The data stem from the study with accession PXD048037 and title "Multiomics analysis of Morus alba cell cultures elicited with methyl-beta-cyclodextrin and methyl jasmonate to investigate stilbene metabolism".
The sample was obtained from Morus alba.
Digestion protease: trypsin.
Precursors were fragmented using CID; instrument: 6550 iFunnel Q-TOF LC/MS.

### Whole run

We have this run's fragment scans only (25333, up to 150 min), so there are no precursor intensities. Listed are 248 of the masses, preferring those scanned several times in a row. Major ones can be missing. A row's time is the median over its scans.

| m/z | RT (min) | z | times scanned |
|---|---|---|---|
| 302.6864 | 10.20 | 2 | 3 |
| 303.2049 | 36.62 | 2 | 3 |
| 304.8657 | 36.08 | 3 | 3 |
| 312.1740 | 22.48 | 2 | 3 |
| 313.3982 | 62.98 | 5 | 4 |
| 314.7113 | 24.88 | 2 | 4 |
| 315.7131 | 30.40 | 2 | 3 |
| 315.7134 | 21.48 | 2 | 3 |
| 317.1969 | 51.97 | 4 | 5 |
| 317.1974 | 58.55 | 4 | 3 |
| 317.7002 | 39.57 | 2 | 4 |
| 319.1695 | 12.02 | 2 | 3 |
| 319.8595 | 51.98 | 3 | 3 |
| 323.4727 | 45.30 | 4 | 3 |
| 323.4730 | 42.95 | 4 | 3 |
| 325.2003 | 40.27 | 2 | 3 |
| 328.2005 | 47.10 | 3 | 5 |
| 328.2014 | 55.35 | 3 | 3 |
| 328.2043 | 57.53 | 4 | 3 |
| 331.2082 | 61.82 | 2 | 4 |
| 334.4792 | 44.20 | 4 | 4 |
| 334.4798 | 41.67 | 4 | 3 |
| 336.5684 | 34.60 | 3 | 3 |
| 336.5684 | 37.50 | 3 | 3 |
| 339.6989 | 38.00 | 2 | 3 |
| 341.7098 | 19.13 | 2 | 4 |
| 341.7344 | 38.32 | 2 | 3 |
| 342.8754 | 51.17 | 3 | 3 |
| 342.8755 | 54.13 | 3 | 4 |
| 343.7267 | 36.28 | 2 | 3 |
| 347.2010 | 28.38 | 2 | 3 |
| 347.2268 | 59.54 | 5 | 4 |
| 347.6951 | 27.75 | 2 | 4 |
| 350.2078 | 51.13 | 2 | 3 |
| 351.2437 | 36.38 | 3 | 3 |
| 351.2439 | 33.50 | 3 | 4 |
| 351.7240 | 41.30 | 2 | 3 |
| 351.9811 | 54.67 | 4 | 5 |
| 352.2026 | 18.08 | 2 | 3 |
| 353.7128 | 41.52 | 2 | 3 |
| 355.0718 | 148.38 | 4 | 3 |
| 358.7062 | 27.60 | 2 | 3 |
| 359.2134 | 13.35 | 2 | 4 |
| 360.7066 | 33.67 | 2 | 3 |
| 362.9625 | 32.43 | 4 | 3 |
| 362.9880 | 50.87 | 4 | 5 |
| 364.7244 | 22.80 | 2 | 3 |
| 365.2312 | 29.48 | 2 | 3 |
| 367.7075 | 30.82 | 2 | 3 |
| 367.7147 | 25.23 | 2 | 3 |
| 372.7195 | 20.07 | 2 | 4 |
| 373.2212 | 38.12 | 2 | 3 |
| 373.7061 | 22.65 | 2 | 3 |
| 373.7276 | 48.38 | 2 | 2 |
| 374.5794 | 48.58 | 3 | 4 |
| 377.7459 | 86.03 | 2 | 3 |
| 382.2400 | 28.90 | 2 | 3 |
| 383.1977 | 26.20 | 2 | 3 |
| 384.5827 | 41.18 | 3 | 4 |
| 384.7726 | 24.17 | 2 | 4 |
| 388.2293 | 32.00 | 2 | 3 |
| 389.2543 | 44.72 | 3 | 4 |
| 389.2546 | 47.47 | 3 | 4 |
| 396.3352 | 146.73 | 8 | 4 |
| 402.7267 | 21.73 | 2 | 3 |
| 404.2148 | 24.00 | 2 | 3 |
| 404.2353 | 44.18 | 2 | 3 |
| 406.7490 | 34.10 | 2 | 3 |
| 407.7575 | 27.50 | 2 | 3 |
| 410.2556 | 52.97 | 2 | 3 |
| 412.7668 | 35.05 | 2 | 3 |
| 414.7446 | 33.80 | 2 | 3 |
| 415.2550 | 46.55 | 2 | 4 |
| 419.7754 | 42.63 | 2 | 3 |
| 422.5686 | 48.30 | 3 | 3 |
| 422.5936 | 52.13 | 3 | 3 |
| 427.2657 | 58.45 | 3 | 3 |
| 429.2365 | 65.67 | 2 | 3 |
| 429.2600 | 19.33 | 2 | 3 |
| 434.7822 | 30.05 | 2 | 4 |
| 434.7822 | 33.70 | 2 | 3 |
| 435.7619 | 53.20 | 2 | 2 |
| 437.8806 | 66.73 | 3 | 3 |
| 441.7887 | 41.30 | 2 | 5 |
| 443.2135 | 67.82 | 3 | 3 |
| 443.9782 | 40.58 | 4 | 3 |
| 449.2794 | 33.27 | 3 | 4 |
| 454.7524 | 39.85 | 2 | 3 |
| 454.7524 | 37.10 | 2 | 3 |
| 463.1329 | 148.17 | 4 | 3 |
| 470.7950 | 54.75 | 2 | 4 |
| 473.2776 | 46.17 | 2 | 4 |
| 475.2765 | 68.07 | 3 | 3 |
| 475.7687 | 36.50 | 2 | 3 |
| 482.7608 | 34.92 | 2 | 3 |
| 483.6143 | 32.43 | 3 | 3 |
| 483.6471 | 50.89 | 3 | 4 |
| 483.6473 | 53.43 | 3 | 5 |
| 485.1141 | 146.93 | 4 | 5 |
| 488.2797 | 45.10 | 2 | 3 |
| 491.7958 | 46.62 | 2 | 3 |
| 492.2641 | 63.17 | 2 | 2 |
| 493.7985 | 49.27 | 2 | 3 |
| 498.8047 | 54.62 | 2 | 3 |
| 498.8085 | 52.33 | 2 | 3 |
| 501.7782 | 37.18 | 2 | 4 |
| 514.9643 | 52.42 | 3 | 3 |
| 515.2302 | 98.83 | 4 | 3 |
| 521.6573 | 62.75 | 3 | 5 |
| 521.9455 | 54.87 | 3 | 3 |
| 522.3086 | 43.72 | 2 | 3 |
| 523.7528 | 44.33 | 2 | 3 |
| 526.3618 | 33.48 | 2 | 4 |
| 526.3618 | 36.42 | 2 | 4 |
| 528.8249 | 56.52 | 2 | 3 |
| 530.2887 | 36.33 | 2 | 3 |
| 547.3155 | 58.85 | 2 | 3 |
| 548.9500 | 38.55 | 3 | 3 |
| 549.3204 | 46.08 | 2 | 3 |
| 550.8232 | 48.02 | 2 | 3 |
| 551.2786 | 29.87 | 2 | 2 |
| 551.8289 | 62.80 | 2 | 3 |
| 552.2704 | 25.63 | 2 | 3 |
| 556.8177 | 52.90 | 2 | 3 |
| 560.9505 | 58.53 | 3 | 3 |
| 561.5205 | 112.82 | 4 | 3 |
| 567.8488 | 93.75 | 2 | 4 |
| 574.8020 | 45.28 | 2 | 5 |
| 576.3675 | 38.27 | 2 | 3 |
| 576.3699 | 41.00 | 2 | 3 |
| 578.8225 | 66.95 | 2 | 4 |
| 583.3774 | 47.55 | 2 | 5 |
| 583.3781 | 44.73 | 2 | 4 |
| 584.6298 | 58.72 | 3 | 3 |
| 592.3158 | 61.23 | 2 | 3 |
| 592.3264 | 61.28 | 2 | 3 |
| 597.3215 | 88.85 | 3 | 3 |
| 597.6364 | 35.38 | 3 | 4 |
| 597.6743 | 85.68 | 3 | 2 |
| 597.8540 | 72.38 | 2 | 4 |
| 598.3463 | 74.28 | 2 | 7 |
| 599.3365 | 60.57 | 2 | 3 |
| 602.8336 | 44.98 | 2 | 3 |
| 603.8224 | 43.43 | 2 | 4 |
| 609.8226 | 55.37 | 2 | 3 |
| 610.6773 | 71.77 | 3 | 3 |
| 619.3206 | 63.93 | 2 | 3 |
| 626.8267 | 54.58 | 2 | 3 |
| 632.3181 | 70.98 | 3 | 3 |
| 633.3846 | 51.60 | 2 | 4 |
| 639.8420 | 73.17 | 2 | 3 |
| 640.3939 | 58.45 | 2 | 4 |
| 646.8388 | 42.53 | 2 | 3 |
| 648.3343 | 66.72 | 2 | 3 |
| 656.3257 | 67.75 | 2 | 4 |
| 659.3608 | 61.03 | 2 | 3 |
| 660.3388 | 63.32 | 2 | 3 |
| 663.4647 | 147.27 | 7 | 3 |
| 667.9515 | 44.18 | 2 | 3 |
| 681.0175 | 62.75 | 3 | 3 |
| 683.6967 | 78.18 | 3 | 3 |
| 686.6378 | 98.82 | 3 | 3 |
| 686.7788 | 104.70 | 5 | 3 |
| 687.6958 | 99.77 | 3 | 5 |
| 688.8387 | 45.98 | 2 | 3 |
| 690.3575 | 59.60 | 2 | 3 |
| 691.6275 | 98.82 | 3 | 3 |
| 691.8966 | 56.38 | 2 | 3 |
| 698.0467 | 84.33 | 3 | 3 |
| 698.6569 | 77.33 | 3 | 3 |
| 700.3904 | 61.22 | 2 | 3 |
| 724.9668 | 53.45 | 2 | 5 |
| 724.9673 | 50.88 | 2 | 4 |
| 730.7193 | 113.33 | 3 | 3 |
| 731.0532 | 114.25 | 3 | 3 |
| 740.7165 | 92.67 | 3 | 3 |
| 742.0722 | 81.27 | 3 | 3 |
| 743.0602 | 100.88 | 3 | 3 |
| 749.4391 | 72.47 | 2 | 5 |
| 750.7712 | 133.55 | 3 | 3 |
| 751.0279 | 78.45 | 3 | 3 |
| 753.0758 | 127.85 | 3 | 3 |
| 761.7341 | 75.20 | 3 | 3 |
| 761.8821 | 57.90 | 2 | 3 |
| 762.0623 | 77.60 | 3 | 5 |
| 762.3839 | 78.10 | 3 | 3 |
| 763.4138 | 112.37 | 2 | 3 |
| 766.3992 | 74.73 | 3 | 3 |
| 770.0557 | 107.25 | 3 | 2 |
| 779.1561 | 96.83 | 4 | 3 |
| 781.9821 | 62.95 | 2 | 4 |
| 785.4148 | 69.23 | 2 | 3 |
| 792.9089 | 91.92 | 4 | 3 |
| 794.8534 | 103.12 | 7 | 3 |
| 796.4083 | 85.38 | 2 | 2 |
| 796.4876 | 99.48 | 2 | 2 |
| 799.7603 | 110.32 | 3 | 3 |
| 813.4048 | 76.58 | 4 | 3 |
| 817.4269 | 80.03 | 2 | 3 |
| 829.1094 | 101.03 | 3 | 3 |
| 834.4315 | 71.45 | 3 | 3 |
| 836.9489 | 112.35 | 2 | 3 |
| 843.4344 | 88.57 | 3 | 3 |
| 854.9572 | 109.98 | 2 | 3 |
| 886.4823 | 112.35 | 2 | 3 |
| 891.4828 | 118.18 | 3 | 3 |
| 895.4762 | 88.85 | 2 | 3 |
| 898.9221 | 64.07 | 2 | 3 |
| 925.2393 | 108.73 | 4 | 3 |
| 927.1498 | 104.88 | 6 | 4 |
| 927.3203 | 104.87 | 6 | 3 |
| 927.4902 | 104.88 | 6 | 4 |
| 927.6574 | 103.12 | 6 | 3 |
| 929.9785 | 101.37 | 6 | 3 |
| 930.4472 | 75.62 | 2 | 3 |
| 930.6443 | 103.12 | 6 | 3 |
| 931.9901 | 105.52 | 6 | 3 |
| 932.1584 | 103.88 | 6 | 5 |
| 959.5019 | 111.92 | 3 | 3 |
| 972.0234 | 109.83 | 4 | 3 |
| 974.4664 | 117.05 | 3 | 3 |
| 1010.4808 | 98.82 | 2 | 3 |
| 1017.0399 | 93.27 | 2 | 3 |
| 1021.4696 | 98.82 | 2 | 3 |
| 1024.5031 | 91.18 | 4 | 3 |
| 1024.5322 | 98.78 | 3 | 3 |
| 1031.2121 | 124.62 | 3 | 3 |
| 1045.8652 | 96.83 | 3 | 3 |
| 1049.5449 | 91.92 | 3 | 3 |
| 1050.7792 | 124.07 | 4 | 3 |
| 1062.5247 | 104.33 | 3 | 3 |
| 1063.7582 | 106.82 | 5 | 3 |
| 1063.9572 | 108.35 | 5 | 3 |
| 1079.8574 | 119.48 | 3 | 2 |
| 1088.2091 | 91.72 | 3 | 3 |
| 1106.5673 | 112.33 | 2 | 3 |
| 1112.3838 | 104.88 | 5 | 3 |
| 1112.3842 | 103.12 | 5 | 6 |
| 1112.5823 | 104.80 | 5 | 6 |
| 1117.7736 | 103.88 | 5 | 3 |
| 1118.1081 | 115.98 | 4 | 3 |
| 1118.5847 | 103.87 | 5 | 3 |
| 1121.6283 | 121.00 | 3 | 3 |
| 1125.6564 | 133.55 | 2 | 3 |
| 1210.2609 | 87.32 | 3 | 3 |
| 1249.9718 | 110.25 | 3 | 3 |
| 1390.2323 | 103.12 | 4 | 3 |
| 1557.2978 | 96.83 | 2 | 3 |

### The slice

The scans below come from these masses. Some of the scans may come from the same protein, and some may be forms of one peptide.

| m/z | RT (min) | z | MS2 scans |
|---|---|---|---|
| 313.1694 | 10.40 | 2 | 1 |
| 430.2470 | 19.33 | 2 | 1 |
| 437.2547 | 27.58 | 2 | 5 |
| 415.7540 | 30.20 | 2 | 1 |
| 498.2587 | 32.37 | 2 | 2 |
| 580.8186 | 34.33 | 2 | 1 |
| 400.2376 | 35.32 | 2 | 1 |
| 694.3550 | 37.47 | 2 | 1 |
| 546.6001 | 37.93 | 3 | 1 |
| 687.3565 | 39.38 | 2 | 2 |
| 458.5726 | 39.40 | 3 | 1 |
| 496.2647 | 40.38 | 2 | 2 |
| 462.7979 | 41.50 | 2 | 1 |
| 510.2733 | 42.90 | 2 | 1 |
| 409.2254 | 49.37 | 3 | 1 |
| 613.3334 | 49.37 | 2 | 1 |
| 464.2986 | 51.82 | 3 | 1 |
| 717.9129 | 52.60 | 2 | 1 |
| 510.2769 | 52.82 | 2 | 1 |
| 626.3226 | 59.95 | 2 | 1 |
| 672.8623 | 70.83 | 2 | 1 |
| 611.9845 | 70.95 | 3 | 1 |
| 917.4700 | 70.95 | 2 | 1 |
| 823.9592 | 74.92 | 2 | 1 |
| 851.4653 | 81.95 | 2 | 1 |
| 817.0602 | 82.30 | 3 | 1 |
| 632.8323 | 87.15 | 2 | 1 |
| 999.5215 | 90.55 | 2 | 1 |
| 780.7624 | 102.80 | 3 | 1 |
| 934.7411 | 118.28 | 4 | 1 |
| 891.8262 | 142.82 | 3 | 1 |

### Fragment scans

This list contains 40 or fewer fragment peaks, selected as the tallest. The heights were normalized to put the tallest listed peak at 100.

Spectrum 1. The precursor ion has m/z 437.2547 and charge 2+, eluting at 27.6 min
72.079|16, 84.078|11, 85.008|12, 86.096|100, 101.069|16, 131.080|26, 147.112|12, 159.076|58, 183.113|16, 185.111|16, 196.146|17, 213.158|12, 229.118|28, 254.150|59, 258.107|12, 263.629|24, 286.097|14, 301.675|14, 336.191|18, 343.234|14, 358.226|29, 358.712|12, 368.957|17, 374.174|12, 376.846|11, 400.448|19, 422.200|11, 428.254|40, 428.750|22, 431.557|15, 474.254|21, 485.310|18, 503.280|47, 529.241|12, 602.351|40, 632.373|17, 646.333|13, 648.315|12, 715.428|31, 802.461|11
Match: ASLVEQVK
How sure: highly likely, 95%
From: proline--tRNA ligase (L484_022724, W9T0E9, Morus notabilis)
Peak identities: [(72.079, "imm. V"), (86.096, "imm. L/I"), (131.080, "a2"), (147.112, "y1"), (159.076, "b2"), (213.158, "int LV"), (229.118, "int VE"), (254.150, "b3-H2O"), (258.107, "int EQ"), (301.675, "y5++"), (358.226, "y6++"), (428.254, "precursor-H2O++"), (428.750, "precursor-NH3++"), (503.280, "y4"), (602.351, "y5"), (715.428, "y6"), (802.461, "y7")]

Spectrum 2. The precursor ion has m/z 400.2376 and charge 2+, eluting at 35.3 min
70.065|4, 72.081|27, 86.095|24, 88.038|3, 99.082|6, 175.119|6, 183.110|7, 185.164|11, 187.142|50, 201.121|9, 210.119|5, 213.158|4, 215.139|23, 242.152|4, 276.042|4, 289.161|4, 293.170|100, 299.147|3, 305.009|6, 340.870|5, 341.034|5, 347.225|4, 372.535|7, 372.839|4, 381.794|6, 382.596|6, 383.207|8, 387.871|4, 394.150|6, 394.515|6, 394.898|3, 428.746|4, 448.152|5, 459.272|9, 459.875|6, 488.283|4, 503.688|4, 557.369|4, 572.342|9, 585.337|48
Match: TLPELAR
How sure: more likely than not, 70%
Alternative assignments: other - less likely, 30%
From: Methyltransferase type 11 domain-containing protein (L484_002205, W9S1Q6, Morus notabilis), if the peptide is right
Peak identities: [(70.065, "imm. P"), (86.095, "imm. L/I"), (175.119, "y1"), (187.142, "a2"), (215.139, "b2"), (293.170, "y5++"), (488.283, "y4"), (585.337, "y5")]

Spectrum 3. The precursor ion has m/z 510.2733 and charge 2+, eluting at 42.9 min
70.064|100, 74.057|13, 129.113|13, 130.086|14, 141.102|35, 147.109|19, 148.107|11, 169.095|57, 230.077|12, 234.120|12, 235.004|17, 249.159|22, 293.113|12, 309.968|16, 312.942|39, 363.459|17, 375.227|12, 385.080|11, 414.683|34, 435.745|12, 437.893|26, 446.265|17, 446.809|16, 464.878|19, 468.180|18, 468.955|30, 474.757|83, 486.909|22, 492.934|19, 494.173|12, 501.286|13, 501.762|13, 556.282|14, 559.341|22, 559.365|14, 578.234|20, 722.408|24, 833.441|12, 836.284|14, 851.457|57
Match: APEYLALDK
How sure: almost certain, 99%
From: Intracellular protease 1 (L484_006467, W9S280, Morus notabilis)
Peak identities: [(70.064, "imm. P"), (130.086, "y1-NH3"), (141.102, "a2"), (169.095, "b2"), (293.113, "int EY"), (375.227, "y3"), (446.265, "y4"), (474.757, "y8++"), (501.762, "precursor-NH3++"), (556.282, "b5-H2O"), (559.341, "y5"), (722.408, "y6"), (833.441, "y7-H2O"), (851.457, "y7")]

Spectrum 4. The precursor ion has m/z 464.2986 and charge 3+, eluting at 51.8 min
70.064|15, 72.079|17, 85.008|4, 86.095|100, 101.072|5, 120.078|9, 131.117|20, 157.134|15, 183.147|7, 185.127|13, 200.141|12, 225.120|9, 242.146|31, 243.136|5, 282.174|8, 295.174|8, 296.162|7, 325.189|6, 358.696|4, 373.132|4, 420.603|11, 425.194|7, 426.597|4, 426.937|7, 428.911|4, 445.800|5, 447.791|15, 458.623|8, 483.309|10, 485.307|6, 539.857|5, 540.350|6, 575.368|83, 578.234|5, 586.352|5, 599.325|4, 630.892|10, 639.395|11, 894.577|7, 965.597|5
Match: IQALAPIAKPLAGK
How sure: highly likely, 90%
From: H/ACA ribonucleoprotein complex subunit 2 (L484_005316, W9R918, Morus notabilis)
Peak identities: [(70.064, "imm. P"), (86.095, "imm. L/I"), (101.072, "imm. Q"), (157.134, "int AL-CO"), (185.127, "int AL"), (200.141, "int AK"), (225.120, "b2-NH3"), (242.146, "b2"), (295.174, "b3-H2O"), (296.162, "b3-NH3"), (447.791, "y9++"), (458.623, "precursor-NH3+++"), (483.309, "y10++"), (485.307, "y5"), (539.857, "y11++"), (575.368, "y12++"), (630.892, "y13-NH3++"), (639.395, "y13++"), (894.577, "y9"), (965.597, "y10")]

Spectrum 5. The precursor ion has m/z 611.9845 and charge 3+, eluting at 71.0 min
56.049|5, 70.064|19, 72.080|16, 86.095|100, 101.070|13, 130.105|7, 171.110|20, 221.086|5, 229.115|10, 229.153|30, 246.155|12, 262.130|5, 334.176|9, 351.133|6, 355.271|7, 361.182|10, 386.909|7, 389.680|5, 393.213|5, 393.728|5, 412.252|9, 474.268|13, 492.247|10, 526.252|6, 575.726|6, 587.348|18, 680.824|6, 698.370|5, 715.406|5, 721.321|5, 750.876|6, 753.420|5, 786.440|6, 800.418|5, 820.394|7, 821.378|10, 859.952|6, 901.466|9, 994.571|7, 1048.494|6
Match: YGLASDNVIDAQLIDAR
How sure: almost certain, 99%
From: DA protein (A0A6C0TJ96, Morus alba)
Peak identities: [(72.080, "imm. V"), (86.095, "imm. L/I"), (101.070, "imm. Q"), (246.155, "y2"), (334.176, "b3"), (361.182, "y3"), (393.728, "y7++"), (474.268, "y4"), (492.247, "b5"), (587.348, "y5"), (698.370, "y6-NH3"), (715.406, "y6"), (721.321, "b7"), (750.876, "y14++"), (786.440, "y7"), (820.394, "b8"), (901.466, "y8"), (1048.494, "b10")]

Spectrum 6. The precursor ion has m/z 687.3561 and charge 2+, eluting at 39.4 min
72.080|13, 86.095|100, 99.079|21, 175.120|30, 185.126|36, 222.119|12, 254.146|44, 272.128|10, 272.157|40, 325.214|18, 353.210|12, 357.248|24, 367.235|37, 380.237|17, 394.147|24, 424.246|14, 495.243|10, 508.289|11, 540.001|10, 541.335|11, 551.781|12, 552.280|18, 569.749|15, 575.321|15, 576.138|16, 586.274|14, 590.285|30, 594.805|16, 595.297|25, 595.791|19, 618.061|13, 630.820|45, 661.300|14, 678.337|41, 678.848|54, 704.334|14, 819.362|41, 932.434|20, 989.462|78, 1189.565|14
Match: LASIGLDNTEANR
How sure: almost certain, 99%
From: Fructose-bisphosphate aldolase (L484_025843, W9R2N5, Morus notabilis)
Peak identities: [(86.095, "imm. L/I"), (175.120, "y1"), (185.126, "b2"), (254.146, "b3-H2O"), (272.157, "b3"), (367.235, "b4-H2O"), (495.243, "y9++"), (551.781, "y10++"), (590.285, "y5"), (595.297, "y11++"), (630.820, "y12++"), (678.337, "precursor-H2O++"), (678.848, "precursor-NH3++"), (704.334, "y6"), (819.362, "y7"), (932.434, "y8"), (989.462, "y9"), (1189.565, "y11")]

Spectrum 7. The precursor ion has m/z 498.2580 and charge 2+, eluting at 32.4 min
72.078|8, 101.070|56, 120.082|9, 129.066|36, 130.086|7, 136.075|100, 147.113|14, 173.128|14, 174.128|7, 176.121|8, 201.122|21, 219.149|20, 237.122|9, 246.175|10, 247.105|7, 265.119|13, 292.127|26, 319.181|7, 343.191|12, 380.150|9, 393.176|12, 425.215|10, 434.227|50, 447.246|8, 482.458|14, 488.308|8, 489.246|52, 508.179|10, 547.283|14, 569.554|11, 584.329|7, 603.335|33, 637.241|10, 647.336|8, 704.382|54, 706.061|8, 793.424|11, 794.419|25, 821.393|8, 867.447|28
Match: GAYTDELVK
How sure: almost certain, 99%
From: Fructose-bisphosphate aldolase (L484_025843, W9R2N5, Morus notabilis)
Peak identities: [(101.070, "a2"), (129.066, "b2"), (130.086, "y1-NH3"), (136.075, "imm. Y"), (147.113, "y1"), (237.122, "int YT-CO"), (247.105, "int YT-H2O"), (265.119, "int YT"), (292.127, "b3"), (393.176, "b4"), (425.215, "y7-H2O++"), (434.227, "y7++"), (488.308, "y4"), (489.246, "precursor-H2O++"), (603.335, "y5"), (637.241, "b6"), (704.382, "y6"), (867.447, "y7")]

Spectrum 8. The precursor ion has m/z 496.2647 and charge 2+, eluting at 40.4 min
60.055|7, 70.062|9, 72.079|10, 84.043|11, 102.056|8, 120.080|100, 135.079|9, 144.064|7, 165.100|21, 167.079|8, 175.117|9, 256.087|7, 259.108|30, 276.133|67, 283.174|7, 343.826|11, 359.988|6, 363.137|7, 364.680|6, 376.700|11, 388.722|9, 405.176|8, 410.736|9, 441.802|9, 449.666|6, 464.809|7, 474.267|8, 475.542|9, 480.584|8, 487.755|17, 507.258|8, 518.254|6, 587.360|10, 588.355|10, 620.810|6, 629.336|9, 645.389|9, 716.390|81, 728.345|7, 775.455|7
Match: FQEIGLER
How sure: highly likely, 95%
From: Sucrose synthase (L484_019552, W9S3U8, Morus notabilis)
Peak identities: [(84.043, "imm. E-H2O"), (102.056, "imm. E"), (120.080, "imm. F"), (175.117, "y1"), (259.108, "b2-NH3"), (276.133, "b2"), (405.176, "b3"), (474.267, "y4"), (487.755, "precursor-NH3++"), (518.254, "b4"), (587.360, "y5"), (716.390, "y6")]

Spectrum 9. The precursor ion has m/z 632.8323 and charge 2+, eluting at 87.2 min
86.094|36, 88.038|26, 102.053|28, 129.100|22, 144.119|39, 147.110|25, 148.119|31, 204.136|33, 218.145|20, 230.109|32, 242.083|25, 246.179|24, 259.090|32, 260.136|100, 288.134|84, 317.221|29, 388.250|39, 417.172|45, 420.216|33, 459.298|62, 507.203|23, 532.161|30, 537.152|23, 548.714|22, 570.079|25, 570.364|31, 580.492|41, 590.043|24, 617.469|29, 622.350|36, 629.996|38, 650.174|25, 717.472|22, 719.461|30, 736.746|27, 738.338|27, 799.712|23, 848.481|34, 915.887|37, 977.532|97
Match: TWEEFIAALGK
How sure: almost certain, 99%
From: proline--tRNA ligase (L484_022724, W9T0E9, Morus notabilis)
Peak identities: [(86.094, "imm. L/I"), (147.110, "y1"), (204.136, "y2"), (259.090, "int EE"), (260.136, "a2"), (288.134, "b2"), (317.221, "y3"), (388.250, "y4"), (417.172, "b3"), (459.298, "y5"), (848.481, "y8"), (977.532, "y9")]

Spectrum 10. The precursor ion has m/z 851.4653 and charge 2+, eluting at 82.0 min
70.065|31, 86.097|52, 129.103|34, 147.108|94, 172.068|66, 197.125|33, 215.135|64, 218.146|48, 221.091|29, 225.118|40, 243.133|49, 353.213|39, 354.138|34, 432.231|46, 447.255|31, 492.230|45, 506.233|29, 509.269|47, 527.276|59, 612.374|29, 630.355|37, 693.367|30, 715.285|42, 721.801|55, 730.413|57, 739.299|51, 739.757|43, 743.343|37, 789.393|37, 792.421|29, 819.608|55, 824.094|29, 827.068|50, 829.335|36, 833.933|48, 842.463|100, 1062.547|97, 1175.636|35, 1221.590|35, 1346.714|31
Match: ELLGNIQQNLFDVAK
How sure: highly likely, 90%
From: proline--tRNA ligase (L484_022724, W9T0E9, Morus notabilis)
Peak identities: [(86.097, "imm. L/I"), (129.103, "y1-H2O"), (215.135, "a2"), (218.146, "y2"), (225.118, "b2-H2O"), (243.133, "b2"), (509.269, "b5-H2O"), (527.276, "b5"), (789.393, "y7-NH3"), (842.463, "precursor-H2O++"), (1062.547, "y9"), (1175.636, "y10"), (1346.714, "y12")]

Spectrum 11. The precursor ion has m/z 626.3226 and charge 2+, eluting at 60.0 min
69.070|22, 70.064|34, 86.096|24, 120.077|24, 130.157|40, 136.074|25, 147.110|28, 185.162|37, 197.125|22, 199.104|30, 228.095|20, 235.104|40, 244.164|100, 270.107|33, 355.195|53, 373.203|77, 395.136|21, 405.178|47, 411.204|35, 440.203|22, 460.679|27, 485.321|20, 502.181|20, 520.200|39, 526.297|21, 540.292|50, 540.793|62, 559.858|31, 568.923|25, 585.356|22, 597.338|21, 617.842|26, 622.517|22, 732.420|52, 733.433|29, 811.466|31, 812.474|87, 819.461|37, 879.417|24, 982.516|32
Match: DGPYSFVIEPK
How sure: highly likely, 90%
From: Epidermis-specific secreted glycoprotein EP1 (L484_018658, W9S9U6, Morus notabilis)
Peak identities: [(70.064, "imm. P"), (86.096, "imm. L/I"), (120.077, "imm. F"), (136.074, "imm. Y"), (147.110, "y1"), (235.104, "int SF"), (244.164, "y2"), (270.107, "b3"), (355.195, "y3-H2O"), (373.203, "y3"), (502.181, "b5-H2O"), (520.200, "b5"), (540.292, "y9++"), (540.793, "y9++ M+1"), (585.356, "y5"), (732.420, "y6"), (819.461, "y7"), (879.417, "b8"), (982.516, "y8")]

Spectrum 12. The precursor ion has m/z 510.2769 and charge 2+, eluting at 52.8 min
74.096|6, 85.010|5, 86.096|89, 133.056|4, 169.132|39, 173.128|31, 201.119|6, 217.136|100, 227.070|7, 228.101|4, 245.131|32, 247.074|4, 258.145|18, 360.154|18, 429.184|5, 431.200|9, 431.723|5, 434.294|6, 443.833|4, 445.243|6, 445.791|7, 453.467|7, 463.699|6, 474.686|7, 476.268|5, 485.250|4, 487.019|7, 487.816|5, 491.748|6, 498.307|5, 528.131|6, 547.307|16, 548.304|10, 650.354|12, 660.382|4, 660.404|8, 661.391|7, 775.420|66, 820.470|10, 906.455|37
Match: IMDIASLEK
How sure: almost certain, 99%
From: Large ribosomal subunit protein eL22 (L484_000548, W9QTY3, Morus notabilis)
Peak identities: [(86.096, "imm. L/I"), (217.136, "a2"), (245.131, "b2"), (247.074, "int MD"), (258.145, "y2-H2O"), (360.154, "b3"), (476.268, "y4"), (547.307, "y5"), (660.382, "y6"), (775.420, "y7"), (906.455, "y8")]

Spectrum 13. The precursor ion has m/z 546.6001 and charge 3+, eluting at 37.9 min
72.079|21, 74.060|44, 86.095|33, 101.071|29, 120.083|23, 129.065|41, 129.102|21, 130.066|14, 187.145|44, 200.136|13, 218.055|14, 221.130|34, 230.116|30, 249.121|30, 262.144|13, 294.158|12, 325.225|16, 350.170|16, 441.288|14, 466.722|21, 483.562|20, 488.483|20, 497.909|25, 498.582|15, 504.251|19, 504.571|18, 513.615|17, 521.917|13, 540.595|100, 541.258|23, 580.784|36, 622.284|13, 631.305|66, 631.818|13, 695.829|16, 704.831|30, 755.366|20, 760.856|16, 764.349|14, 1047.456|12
Match: GATFTIDC[Carbamidomethyl]GKPVEDK
How sure: almost certain, 99%
From: Large ribosomal subunit protein eL22 (L484_000548, W9QTY3, Morus notabilis)
Peak identities: [(72.079, "imm. V"), (74.060, "y1++"), (86.095, "imm. L/I"), (101.071, "a2"), (120.083, "imm. F"), (129.065, "b2"), (129.102, "y1-H2O"), (221.130, "int TF-CO"), (230.116, "b3"), (249.121, "int TF"), (262.144, "y2"), (294.158, "y5++"), (325.225, "int KPV"), (350.170, "int TFT"), (466.722, "y8++"), (540.595, "precursor-H2O+++"), (580.784, "y10++"), (631.305, "y11++"), (695.829, "y12-H2O++"), (704.831, "y12++"), (755.366, "y13++")]

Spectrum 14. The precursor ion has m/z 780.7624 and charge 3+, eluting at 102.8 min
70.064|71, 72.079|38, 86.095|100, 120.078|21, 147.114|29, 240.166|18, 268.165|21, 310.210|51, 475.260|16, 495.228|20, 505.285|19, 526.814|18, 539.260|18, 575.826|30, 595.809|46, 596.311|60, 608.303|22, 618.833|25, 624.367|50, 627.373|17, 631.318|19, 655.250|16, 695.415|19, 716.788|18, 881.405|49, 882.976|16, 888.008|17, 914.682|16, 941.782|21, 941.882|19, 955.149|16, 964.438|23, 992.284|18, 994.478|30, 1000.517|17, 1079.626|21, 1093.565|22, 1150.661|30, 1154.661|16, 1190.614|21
Match: MTILHAVSLLAPVIGSEITC[Carbamidomethyl]SK
How sure: highly likely, 90%
From: Phosphatase PP2A regulatory subunit A/Splicing factor 3B subunit 1-like HEAT repeat domain-containing protein (L484_019987, W9QXF5, Morus notabilis)
Peak identities: [(70.064, "imm. P"), (72.079, "imm. V"), (86.095, "imm. L/I"), (147.114, "y1"), (268.165, "int APV"), (310.210, "int PVI"), (495.228, "y4"), (575.826, "b11++"), (595.809, "y11++"), (596.311, "b5"), (608.303, "y5"), (624.367, "b12++"), (631.318, "y12++"), (881.405, "y8"), (994.478, "y9"), (1079.626, "b10"), (1093.565, "y10"), (1150.661, "b11"), (1190.614, "y11")]

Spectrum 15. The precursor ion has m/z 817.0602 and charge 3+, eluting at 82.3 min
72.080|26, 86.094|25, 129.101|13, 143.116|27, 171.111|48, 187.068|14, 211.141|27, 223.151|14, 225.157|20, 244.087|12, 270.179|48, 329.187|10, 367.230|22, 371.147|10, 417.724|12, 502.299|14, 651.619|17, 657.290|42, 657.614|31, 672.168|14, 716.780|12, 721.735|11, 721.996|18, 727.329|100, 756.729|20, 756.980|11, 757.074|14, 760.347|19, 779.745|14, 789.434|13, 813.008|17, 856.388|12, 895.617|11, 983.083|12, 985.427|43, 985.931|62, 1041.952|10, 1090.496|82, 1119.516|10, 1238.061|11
Match: unassigned

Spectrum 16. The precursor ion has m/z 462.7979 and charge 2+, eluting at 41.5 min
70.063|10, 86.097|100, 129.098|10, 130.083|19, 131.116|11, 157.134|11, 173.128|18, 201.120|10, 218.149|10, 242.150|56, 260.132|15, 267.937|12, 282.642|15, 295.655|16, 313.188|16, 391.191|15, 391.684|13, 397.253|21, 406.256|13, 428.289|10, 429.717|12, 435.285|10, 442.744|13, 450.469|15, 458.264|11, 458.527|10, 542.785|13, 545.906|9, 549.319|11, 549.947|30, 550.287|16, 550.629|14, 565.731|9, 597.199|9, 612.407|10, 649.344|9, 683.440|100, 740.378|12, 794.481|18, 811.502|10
Relative to scan 4, this peptide measures about 466.29 Da lighter. The peaks in common include scan 4's b2. Moved by the same mass, divided by the ion's charge: scan 4's y9 to 428.289 (y4 here), y13++ to 406.256 (y8++ here).
Match: IQALAPIAK
How sure: almost certain, 98%
From: H/ACA ribonucleoprotein complex subunit 2 (L484_005316, W9R918, Morus notabilis)
Peak identities: [(70.063, "imm. P"), (86.097, "imm. L/I"), (201.120, "y2-NH3"), (218.149, "y2"), (242.150, "b2"), (313.188, "b3"), (406.256, "y8++"), (428.289, "y4"), (612.407, "y6"), (683.440, "y7"), (794.481, "y8-NH3"), (811.502, "y8")]

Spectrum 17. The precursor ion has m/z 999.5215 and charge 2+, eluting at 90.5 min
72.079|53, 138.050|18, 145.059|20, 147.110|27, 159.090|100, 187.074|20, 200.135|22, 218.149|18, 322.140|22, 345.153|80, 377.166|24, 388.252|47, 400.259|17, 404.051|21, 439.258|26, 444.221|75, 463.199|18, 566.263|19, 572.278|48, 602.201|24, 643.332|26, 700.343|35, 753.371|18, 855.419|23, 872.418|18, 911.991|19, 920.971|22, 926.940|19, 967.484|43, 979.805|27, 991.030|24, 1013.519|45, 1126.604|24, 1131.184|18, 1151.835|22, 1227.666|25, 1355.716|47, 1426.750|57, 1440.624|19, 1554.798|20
Match: SAWVQAGATIGELYYGIAK
How sure: almost certain, 99%
From: DA protein (A0A6C0TJ96, Morus alba)
Peak identities: [(72.079, "imm. V"), (147.110, "y1"), (159.090, "imm. W"), (218.149, "y2"), (345.153, "b3"), (388.252, "y4"), (444.221, "b4"), (572.278, "b5"), (700.343, "b7"), (753.371, "b8-H2O"), (872.418, "b9"), (967.484, "b10-H2O"), (1013.519, "y9"), (1126.604, "y10"), (1227.666, "y11"), (1355.716, "y13"), (1426.750, "y14"), (1554.798, "y15")]

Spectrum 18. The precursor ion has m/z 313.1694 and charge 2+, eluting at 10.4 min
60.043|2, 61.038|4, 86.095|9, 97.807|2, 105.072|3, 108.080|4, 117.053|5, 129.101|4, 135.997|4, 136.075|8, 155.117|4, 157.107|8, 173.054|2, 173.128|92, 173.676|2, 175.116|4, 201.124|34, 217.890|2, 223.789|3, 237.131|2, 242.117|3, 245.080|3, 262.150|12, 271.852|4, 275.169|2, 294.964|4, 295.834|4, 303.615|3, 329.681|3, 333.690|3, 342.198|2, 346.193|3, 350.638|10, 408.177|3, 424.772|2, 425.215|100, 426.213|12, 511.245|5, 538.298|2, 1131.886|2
Match: unidentified

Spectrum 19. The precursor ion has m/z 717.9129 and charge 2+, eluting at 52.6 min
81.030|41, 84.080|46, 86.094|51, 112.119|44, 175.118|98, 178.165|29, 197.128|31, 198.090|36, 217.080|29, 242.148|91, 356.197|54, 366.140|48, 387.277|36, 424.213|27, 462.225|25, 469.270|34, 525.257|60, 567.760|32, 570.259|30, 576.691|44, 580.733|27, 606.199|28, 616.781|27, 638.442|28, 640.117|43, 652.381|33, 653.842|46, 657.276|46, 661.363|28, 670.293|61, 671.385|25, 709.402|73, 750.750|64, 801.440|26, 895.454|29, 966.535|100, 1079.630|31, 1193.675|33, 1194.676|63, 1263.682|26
Match: IQNLNSLQHVLR
How sure: almost certain, 99%
From: Sucrose synthase (L484_019552, W9S3U8, Morus notabilis)
Peak identities: [(86.094, "imm. L/I"), (175.118, "y1"), (242.148, "b2"), (356.197, "b3"), (387.277, "y3"), (469.270, "b4"), (652.381, "y5"), (661.363, "y11++"), (709.402, "precursor-NH3++"), (966.535, "y8"), (1079.630, "y9"), (1193.675, "y10")]

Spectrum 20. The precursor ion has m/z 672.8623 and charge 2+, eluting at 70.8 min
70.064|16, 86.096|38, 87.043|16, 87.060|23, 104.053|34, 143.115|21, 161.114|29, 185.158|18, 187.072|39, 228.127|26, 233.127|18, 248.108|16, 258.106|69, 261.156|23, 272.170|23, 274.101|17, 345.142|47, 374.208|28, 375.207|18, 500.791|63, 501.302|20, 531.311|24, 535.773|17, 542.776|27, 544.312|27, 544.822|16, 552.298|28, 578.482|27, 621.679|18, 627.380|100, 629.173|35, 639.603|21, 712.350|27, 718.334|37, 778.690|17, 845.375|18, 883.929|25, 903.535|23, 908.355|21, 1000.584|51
Match: GEASPYLPELLR
How sure: highly likely, 90%
From: Ribonuclease (L484_011603, W9RKR0, Morus notabilis)
Peak identities: [(70.064, "imm. P"), (86.096, "imm. L/I"), (187.072, "b2"), (258.106, "b3"), (345.142, "b4"), (374.208, "int PYL"), (500.791, "y8++"), (544.312, "y9++"), (627.380, "y5"), (718.334, "b7"), (903.535, "y7"), (1000.584, "y8")]

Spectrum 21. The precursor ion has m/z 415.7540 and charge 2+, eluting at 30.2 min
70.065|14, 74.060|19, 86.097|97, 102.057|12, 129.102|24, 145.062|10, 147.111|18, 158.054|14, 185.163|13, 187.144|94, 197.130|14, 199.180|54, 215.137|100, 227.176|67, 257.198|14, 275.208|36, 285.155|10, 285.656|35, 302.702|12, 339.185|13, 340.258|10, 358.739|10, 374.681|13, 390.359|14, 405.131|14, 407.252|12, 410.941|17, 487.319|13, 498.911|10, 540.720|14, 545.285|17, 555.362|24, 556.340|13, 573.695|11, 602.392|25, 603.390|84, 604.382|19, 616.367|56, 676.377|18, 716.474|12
Match: TLEIVQK
How sure: highly likely, 95%
From: Delta(3,5)-Delta(2,4)-dienoyl-CoA isomerase (L484_017491, W9QLC1, Morus notabilis)
Peak identities: [(74.060, "a1"), (86.097, "imm. L/I"), (129.102, "y1-H2O"), (147.111, "y1"), (187.144, "a2"), (197.130, "b2-H2O"), (215.137, "b2"), (487.319, "y4"), (556.340, "b5"), (616.367, "y5")]

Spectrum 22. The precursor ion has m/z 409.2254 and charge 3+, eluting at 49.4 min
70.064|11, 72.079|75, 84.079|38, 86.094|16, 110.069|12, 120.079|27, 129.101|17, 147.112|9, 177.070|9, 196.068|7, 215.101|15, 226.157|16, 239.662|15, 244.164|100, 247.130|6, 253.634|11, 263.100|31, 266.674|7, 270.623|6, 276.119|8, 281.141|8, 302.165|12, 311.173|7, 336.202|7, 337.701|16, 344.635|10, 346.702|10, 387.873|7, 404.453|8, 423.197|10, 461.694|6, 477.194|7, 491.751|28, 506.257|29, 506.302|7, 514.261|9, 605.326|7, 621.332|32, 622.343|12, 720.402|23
Match: VVHGIDVFDPK
How sure: almost certain, 99%
From: Sucrose synthase (L484_019552, W9S3U8, Morus notabilis)
Peak identities: [(70.064, "imm. P"), (72.079, "imm. V"), (86.094, "imm. L/I"), (110.069, "imm. H"), (120.079, "imm. F"), (129.101, "y1-H2O"), (147.112, "y1"), (215.101, "int DV"), (244.164, "y2"), (253.634, "y4++"), (263.100, "int FD"), (302.165, "b6-H2O++"), (311.173, "b6++"), (336.202, "b3"), (423.197, "int HGID"), (477.194, "int DVFD"), (491.751, "b9++"), (506.257, "y4"), (506.302, "b5"), (514.261, "y9++"), (605.326, "y5"), (621.332, "b6"), (720.402, "b7")]

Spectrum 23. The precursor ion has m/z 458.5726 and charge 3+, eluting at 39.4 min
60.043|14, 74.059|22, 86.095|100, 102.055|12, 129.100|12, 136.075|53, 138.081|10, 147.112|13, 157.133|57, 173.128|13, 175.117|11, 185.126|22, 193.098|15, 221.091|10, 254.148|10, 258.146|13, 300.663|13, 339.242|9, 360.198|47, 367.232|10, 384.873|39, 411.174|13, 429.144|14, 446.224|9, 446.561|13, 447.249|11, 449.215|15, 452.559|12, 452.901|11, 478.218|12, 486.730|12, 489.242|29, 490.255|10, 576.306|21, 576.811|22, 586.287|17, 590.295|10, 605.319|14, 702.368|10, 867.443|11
Same neutral mass as scan 6, at another charge and at about the same time. The peaks in common include that scan's b2, y1 and y5.
Match: LASIGLDNTEANR
How sure: highly likely, 90%
From: Fructose-bisphosphate aldolase (L484_025843, W9R2N5, Morus notabilis)
Peak identities: [(60.043, "imm. S"), (74.059, "imm. T"), (86.095, "imm. L/I"), (102.055, "imm. E"), (157.133, "a2"), (175.117, "y1"), (185.126, "b2"), (254.148, "b3-H2O"), (258.146, "int SIG"), (360.198, "y3"), (367.232, "b4-H2O"), (452.901, "precursor-NH3+++"), (486.730, "y9-NH3++"), (489.242, "y4"), (586.287, "y11-H2O++"), (590.295, "y5"), (867.443, "b9-H2O")]

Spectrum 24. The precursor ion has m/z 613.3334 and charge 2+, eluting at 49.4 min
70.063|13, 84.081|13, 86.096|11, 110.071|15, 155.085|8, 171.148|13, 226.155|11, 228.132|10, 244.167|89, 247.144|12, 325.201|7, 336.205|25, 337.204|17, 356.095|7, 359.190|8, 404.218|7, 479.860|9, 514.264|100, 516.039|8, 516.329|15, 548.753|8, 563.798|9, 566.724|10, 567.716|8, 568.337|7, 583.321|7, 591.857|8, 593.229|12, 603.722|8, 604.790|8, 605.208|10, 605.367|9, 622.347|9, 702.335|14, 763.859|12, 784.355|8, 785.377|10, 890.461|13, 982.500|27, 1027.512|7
The same neutral mass as scan 22, at another charge and at about the same time. Recurring here: that scan's b3, y2 and y9++.
Match: VVHGIDVFDPK
How sure: almost certain, 99%
From: Sucrose synthase (L484_019552, W9S3U8, Morus notabilis)
Peak identities: [(70.063, "imm. P"), (84.081, "imm. K-NH3"), (86.096, "imm. L/I"), (110.071, "imm. H"), (171.148, "a2"), (226.155, "y2-H2O"), (244.167, "y2"), (247.144, "int VF"), (336.205, "b3"), (359.190, "y3"), (514.264, "y9++"), (563.798, "y10++"), (702.335, "y6-H2O"), (890.461, "y8"), (982.500, "b9"), (1027.512, "y9")]

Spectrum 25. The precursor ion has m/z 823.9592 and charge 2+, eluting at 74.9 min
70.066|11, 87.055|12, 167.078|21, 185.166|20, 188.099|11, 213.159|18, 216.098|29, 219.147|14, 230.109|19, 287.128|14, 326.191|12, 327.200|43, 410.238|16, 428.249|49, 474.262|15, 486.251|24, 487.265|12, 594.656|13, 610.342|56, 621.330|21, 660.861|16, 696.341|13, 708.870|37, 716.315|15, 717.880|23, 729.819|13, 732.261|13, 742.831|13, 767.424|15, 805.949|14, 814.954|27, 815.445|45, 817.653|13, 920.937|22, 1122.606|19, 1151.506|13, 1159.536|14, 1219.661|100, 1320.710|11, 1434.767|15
Match: LVNTPSTVTIFEAVR
How sure: almost certain, 99%
From: DA protein (A0A6C0TJ96, Morus alba)
Peak identities: [(70.066, "imm. P"), (87.055, "imm. N"), (185.166, "a2"), (213.159, "b2"), (216.098, "int NT"), (327.200, "b3"), (410.238, "b4-H2O"), (428.249, "b4"), (474.262, "y4"), (486.251, "int PSTVT"), (610.342, "y11++"), (621.330, "y5"), (660.861, "y12++"), (708.870, "y13-H2O++"), (717.880, "y13++"), (767.424, "y14++"), (814.954, "precursor-H2O++"), (815.445, "precursor-NH3++"), (1122.606, "y10"), (1219.661, "y11"), (1320.710, "y12"), (1434.767, "y13")]

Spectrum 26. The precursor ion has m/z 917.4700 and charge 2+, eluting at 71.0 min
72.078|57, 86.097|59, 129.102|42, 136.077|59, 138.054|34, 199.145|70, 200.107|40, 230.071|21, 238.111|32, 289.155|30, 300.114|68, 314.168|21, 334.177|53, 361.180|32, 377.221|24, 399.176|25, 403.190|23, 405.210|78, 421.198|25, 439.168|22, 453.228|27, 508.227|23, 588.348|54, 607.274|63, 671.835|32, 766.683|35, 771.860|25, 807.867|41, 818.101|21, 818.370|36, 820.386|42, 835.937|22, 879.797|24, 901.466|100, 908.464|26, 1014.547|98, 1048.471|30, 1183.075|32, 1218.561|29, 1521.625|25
Same neutral mass as scan 5, in a different charge state and at about the same time. Recurring here: scan 5's b3, b8, y3 and y8.
Match: YGLASDNVIDAQLIDAR
How sure: highly likely, 90%
From: DA protein (A0A6C0TJ96, Morus alba)
Peak identities: [(72.078, "imm. V"), (86.097, "imm. L/I"), (136.077, "imm. Y"), (334.177, "b3"), (361.180, "y3"), (405.210, "b4"), (607.274, "b6"), (820.386, "b8"), (835.937, "y16++"), (901.466, "y8"), (908.464, "precursor-H2O++"), (1014.547, "y9")]

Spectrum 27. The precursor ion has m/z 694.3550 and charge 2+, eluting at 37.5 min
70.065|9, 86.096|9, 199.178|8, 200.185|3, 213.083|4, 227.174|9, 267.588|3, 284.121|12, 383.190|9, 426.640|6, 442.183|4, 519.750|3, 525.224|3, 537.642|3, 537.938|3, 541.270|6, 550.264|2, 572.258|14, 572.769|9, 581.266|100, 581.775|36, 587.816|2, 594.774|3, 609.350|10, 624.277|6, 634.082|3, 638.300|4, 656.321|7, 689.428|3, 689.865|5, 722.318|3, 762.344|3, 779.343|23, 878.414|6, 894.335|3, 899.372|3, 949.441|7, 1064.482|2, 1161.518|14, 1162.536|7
Match: LLPDAVGTTC[Carbamidomethyl]GQR
How sure: almost certain, 99%
From: Sucrose synthase (L484_019552, W9S3U8, Morus notabilis)
Peak identities: [(70.065, "imm. P"), (86.096, "imm. L/I"), (199.178, "a2"), (227.174, "b2"), (284.121, "int PDA"), (383.190, "int PDAV"), (572.258, "y11-H2O++"), (581.266, "y11++"), (609.350, "b6"), (722.318, "y6"), (779.343, "y7"), (878.414, "y8"), (949.441, "y9"), (1064.482, "y10"), (1161.518, "y11")]

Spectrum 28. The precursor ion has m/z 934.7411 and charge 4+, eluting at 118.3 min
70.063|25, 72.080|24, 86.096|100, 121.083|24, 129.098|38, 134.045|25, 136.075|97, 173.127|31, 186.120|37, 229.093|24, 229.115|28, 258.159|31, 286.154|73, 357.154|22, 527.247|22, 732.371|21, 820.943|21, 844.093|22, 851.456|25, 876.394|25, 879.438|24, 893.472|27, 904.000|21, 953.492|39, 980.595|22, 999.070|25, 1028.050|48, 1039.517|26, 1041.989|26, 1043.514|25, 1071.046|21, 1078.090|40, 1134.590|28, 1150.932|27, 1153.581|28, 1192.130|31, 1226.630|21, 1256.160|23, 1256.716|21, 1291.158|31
Match: VWAEVFFYLAQNNVTFEGILLKPSMVTPGAEHK
How sure: highly likely, 90%
From: Fructose-bisphosphate aldolase (L484_025843, W9R2N5, Morus notabilis)
Peak identities: [(70.063, "imm. P"), (72.080, "imm. V"), (86.096, "imm. L/I"), (136.075, "imm. Y"), (229.093, "int NN"), (258.159, "a2"), (286.154, "b2"), (357.154, "int QNN"), (732.371, "b6"), (879.438, "b7"), (904.000, "y17++"), (1028.050, "y19++"), (1134.590, "y21++"), (1150.932, "y31+++"), (1153.581, "y11"), (1226.630, "b10"), (1291.158, "y24++")]

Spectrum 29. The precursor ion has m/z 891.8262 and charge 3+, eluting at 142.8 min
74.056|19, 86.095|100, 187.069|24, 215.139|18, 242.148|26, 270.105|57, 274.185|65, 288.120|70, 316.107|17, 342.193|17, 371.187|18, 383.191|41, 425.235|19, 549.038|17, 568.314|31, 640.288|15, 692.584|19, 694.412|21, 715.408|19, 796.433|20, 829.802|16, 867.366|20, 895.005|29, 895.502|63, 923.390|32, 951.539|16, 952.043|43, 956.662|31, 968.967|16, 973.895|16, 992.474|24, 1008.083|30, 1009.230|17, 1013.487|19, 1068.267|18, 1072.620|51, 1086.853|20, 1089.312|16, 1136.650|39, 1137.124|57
Match: DATIEQLLPIFLSLLKDEFPDVR isolated at M+1
How sure: highly likely, 85%
Alternative assignments: DATIEQ[Deamidated]LLPIFLSLLKDEFPDVR - less likely, 5%
From: Phosphatase PP2A regulatory subunit A/Splicing factor 3B subunit 1-like HEAT repeat domain-containing protein (L484_019987, W9QXF5, Morus notabilis)
Peak identities (best match): [(86.095, "imm. L/I"), (187.069, "b2"), (215.139, "int TI"), (242.148, "int QL"), (270.105, "b3-H2O"), (274.185, "y2"), (288.120, "b3"), (383.191, "b4-H2O"), (640.288, "b6-H2O"), (895.005, "y15++"), (895.502, "y15++ M+1"), (951.539, "y16++"), (952.043, "y16++ M+1"), (1008.083, "y17++"), (1136.650, "y19++")]

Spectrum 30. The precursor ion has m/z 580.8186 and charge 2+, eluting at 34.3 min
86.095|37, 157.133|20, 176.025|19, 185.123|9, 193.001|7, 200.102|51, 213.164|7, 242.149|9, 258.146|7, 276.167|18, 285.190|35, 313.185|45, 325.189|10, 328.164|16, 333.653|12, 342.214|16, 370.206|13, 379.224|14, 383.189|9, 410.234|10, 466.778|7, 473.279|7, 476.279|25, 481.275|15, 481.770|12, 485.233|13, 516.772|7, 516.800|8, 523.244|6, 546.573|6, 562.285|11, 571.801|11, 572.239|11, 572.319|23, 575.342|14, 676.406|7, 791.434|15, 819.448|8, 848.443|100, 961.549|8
Match: AGALGDTVTVTR
How sure: almost certain, 99%
From: Large ribosomal subunit protein eL22 (L484_000548, W9QTY3, Morus notabilis)
Peak identities: [(86.095, "imm. L/I"), (200.102, "b3"), (242.149, "int GAL"), (276.167, "y2"), (285.190, "a4"), (313.185, "b4"), (342.214, "a5"), (370.206, "b5"), (476.279, "y4"), (481.275, "y9++"), (485.233, "b6"), (571.801, "precursor-H2O++"), (575.342, "y5"), (676.406, "y6"), (791.434, "y7"), (848.443, "y8"), (961.549, "y9")]

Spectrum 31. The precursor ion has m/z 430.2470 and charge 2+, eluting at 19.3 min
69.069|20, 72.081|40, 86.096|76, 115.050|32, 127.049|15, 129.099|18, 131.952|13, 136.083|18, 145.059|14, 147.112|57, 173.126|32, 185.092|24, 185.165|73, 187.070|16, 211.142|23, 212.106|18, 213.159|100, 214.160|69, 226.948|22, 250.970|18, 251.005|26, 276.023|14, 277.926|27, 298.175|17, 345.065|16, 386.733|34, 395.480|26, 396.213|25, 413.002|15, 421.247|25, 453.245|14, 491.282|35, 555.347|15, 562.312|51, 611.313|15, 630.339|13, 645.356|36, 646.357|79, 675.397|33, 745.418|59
Match: SPLAVSGTK
How sure: almost certain, 98%
From: Delta(3,5)-Delta(2,4)-dienoyl-CoA isomerase (L484_017491, W9QLC1, Morus notabilis)
Peak identities: [(72.081, "imm. V"), (86.096, "imm. L/I"), (147.112, "y1"), (185.092, "b2"), (298.175, "b3"), (386.733, "y8++"), (421.247, "precursor-H2O++"), (491.282, "y5"), (562.312, "y6"), (675.397, "y7")]

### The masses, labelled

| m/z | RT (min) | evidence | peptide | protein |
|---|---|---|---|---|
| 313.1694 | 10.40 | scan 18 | unassigned | - |
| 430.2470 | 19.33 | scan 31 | SPLAVSGTK | Delta(3,5)-Delta(2,4)-dienoyl-CoA isomerase (W9QLC1) |
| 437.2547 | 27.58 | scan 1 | ASLVEQVK | proline--tRNA ligase (W9T0E9) |
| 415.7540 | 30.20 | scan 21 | TLEIVQK | Delta(3,5)-Delta(2,4)-dienoyl-CoA isomerase (W9QLC1) |
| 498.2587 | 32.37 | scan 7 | GAYTDELVK | Fructose-bisphosphate aldolase (W9R2N5) |
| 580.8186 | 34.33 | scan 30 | AGALGDTVTVTR | Large ribosomal subunit protein eL22 (W9QTY3) |
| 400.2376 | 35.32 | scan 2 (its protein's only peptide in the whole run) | TLPELAR (uncertain) | Methyltransferase type 11 domain-containing protein (W9S1Q6), if the peptide is right (rests on one peptide) |
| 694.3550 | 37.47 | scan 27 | LLPDAVGTTC[Carbamidomethyl]GQR | Sucrose synthase (W9S3U8) |
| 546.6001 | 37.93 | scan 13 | GATFTIDC[Carbamidomethyl]GKPVEDK | Large ribosomal subunit protein eL22 (W9QTY3) |
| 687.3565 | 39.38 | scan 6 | LASIGLDNTEANR | Fructose-bisphosphate aldolase (W9R2N5) |
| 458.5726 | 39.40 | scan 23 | LASIGLDNTEANR | Fructose-bisphosphate aldolase (W9R2N5) |
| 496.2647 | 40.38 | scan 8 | FQEIGLER | Sucrose synthase (W9S3U8) |
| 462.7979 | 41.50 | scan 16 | IQALAPIAK | H/ACA ribonucleoprotein complex subunit 2 (W9R918) |
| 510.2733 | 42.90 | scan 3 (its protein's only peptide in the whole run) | APEYLALDK | Intracellular protease 1 (W9S280) (rests on one peptide) |
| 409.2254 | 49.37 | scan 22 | VVHGIDVFDPK | Sucrose synthase (W9S3U8) |
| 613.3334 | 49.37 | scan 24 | VVHGIDVFDPK | Sucrose synthase (W9S3U8) |
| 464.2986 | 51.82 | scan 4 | IQALAPIAKPLAGK | H/ACA ribonucleoprotein complex subunit 2 (W9R918) |
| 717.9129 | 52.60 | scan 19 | IQNLNSLQHVLR | Sucrose synthase (W9S3U8) |
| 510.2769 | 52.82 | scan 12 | IMDIASLEK | Large ribosomal subunit protein eL22 (W9QTY3) |
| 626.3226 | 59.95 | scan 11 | DGPYSFVIEPK | Epidermis-specific secreted glycoprotein EP1 (W9S9U6) |
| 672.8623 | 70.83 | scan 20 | GEASPYLPELLR | Ribonuclease (W9RKR0) |
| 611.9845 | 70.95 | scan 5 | YGLASDNVIDAQLIDAR | DA protein (A0A6C0TJ96) |
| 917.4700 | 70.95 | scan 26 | YGLASDNVIDAQLIDAR | DA protein (A0A6C0TJ96) |
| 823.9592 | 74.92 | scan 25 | LVNTPSTVTIFEAVR | DA protein (A0A6C0TJ96) |
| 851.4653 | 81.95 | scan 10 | ELLGNIQQNLFDVAK | proline--tRNA ligase (W9T0E9) |
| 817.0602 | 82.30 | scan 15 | unassigned | - |
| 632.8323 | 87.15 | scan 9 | TWEEFIAALGK | proline--tRNA ligase (W9T0E9) |
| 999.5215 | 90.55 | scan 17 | SAWVQAGATIGELYYGIAK | DA protein (A0A6C0TJ96) |
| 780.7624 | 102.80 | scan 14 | MTILHAVSLLAPVIGSEITC[Carbamidomethyl]SK | Phosphatase PP2A regulatory subunit A/Splicing factor 3B subunit 1-like HEAT repeat domain-containing protein (W9QXF5) |
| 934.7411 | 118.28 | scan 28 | VWAEVFFYLAQNNVTFEGILLKPSMVTPGAEHK | Fructose-bisphosphate aldolase (W9R2N5) |
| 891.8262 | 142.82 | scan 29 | DATIEQLLPIFLSLLKDEFPDVR isolated at M+1 | Phosphatase PP2A regulatory subunit A/Splicing factor 3B subunit 1-like HEAT repeat domain-containing protein (W9QXF5) |

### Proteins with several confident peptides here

- Scans 1, 9 and 10: 3 peptides of proline--tRNA ligase (L484_022724, W9T0E9, Morus notabilis). These scans cover residues 399-421 and 433-443 of its 507 residues.
- Scans 4 and 16: 2 peptides of H/ACA ribonucleoprotein complex subunit 2 (L484_005316, W9R918, Morus notabilis). These scans cover residues 18-31 of its 155 residues.
- Scans 5, 17, 25 and 26: 3 peptides of DA protein (A0A6C0TJ96, Morus alba). These scans cover residues 148-166, 199-215 and 250-264 of its 550 residues.
- Scans 6, 7, 23 and 28: 3 peptides of Fructose-bisphosphate aldolase (L484_025843, W9R2N5, Morus notabilis). These scans cover residues 41-49, 75-87 and 238-270 of its 390 residues.
- Scans 8, 19, 22, 24 and 27: 4 peptides of Sucrose synthase (L484_019552, W9S3U8, Morus notabilis). These scans cover residues 198-209, 231-238, 338-350 and 508-518 of its 806 residues.
- Scans 12, 13 and 30: 3 peptides of Large ribosomal subunit protein eL22 (L484_000548, W9QTY3, Morus notabilis). These scans cover residues 15-38 and 50-61 of its 124 residues.
- Scans 14 and 29: 2 peptides of Phosphatase PP2A regulatory subunit A/Splicing factor 3B subunit 1-like HEAT repeat domain-containing protein (L484_019987, W9QXF5, Morus notabilis). These scans cover residues 345-367 and 485-506 of its 579 residues.
- Scans 21 and 31: 2 peptides of Delta(3,5)-Delta(2,4)-dienoyl-CoA isomerase (L484_017491, W9QLC1, Morus notabilis). These scans cover residues 6-12 and 218-226 of its 275 residues.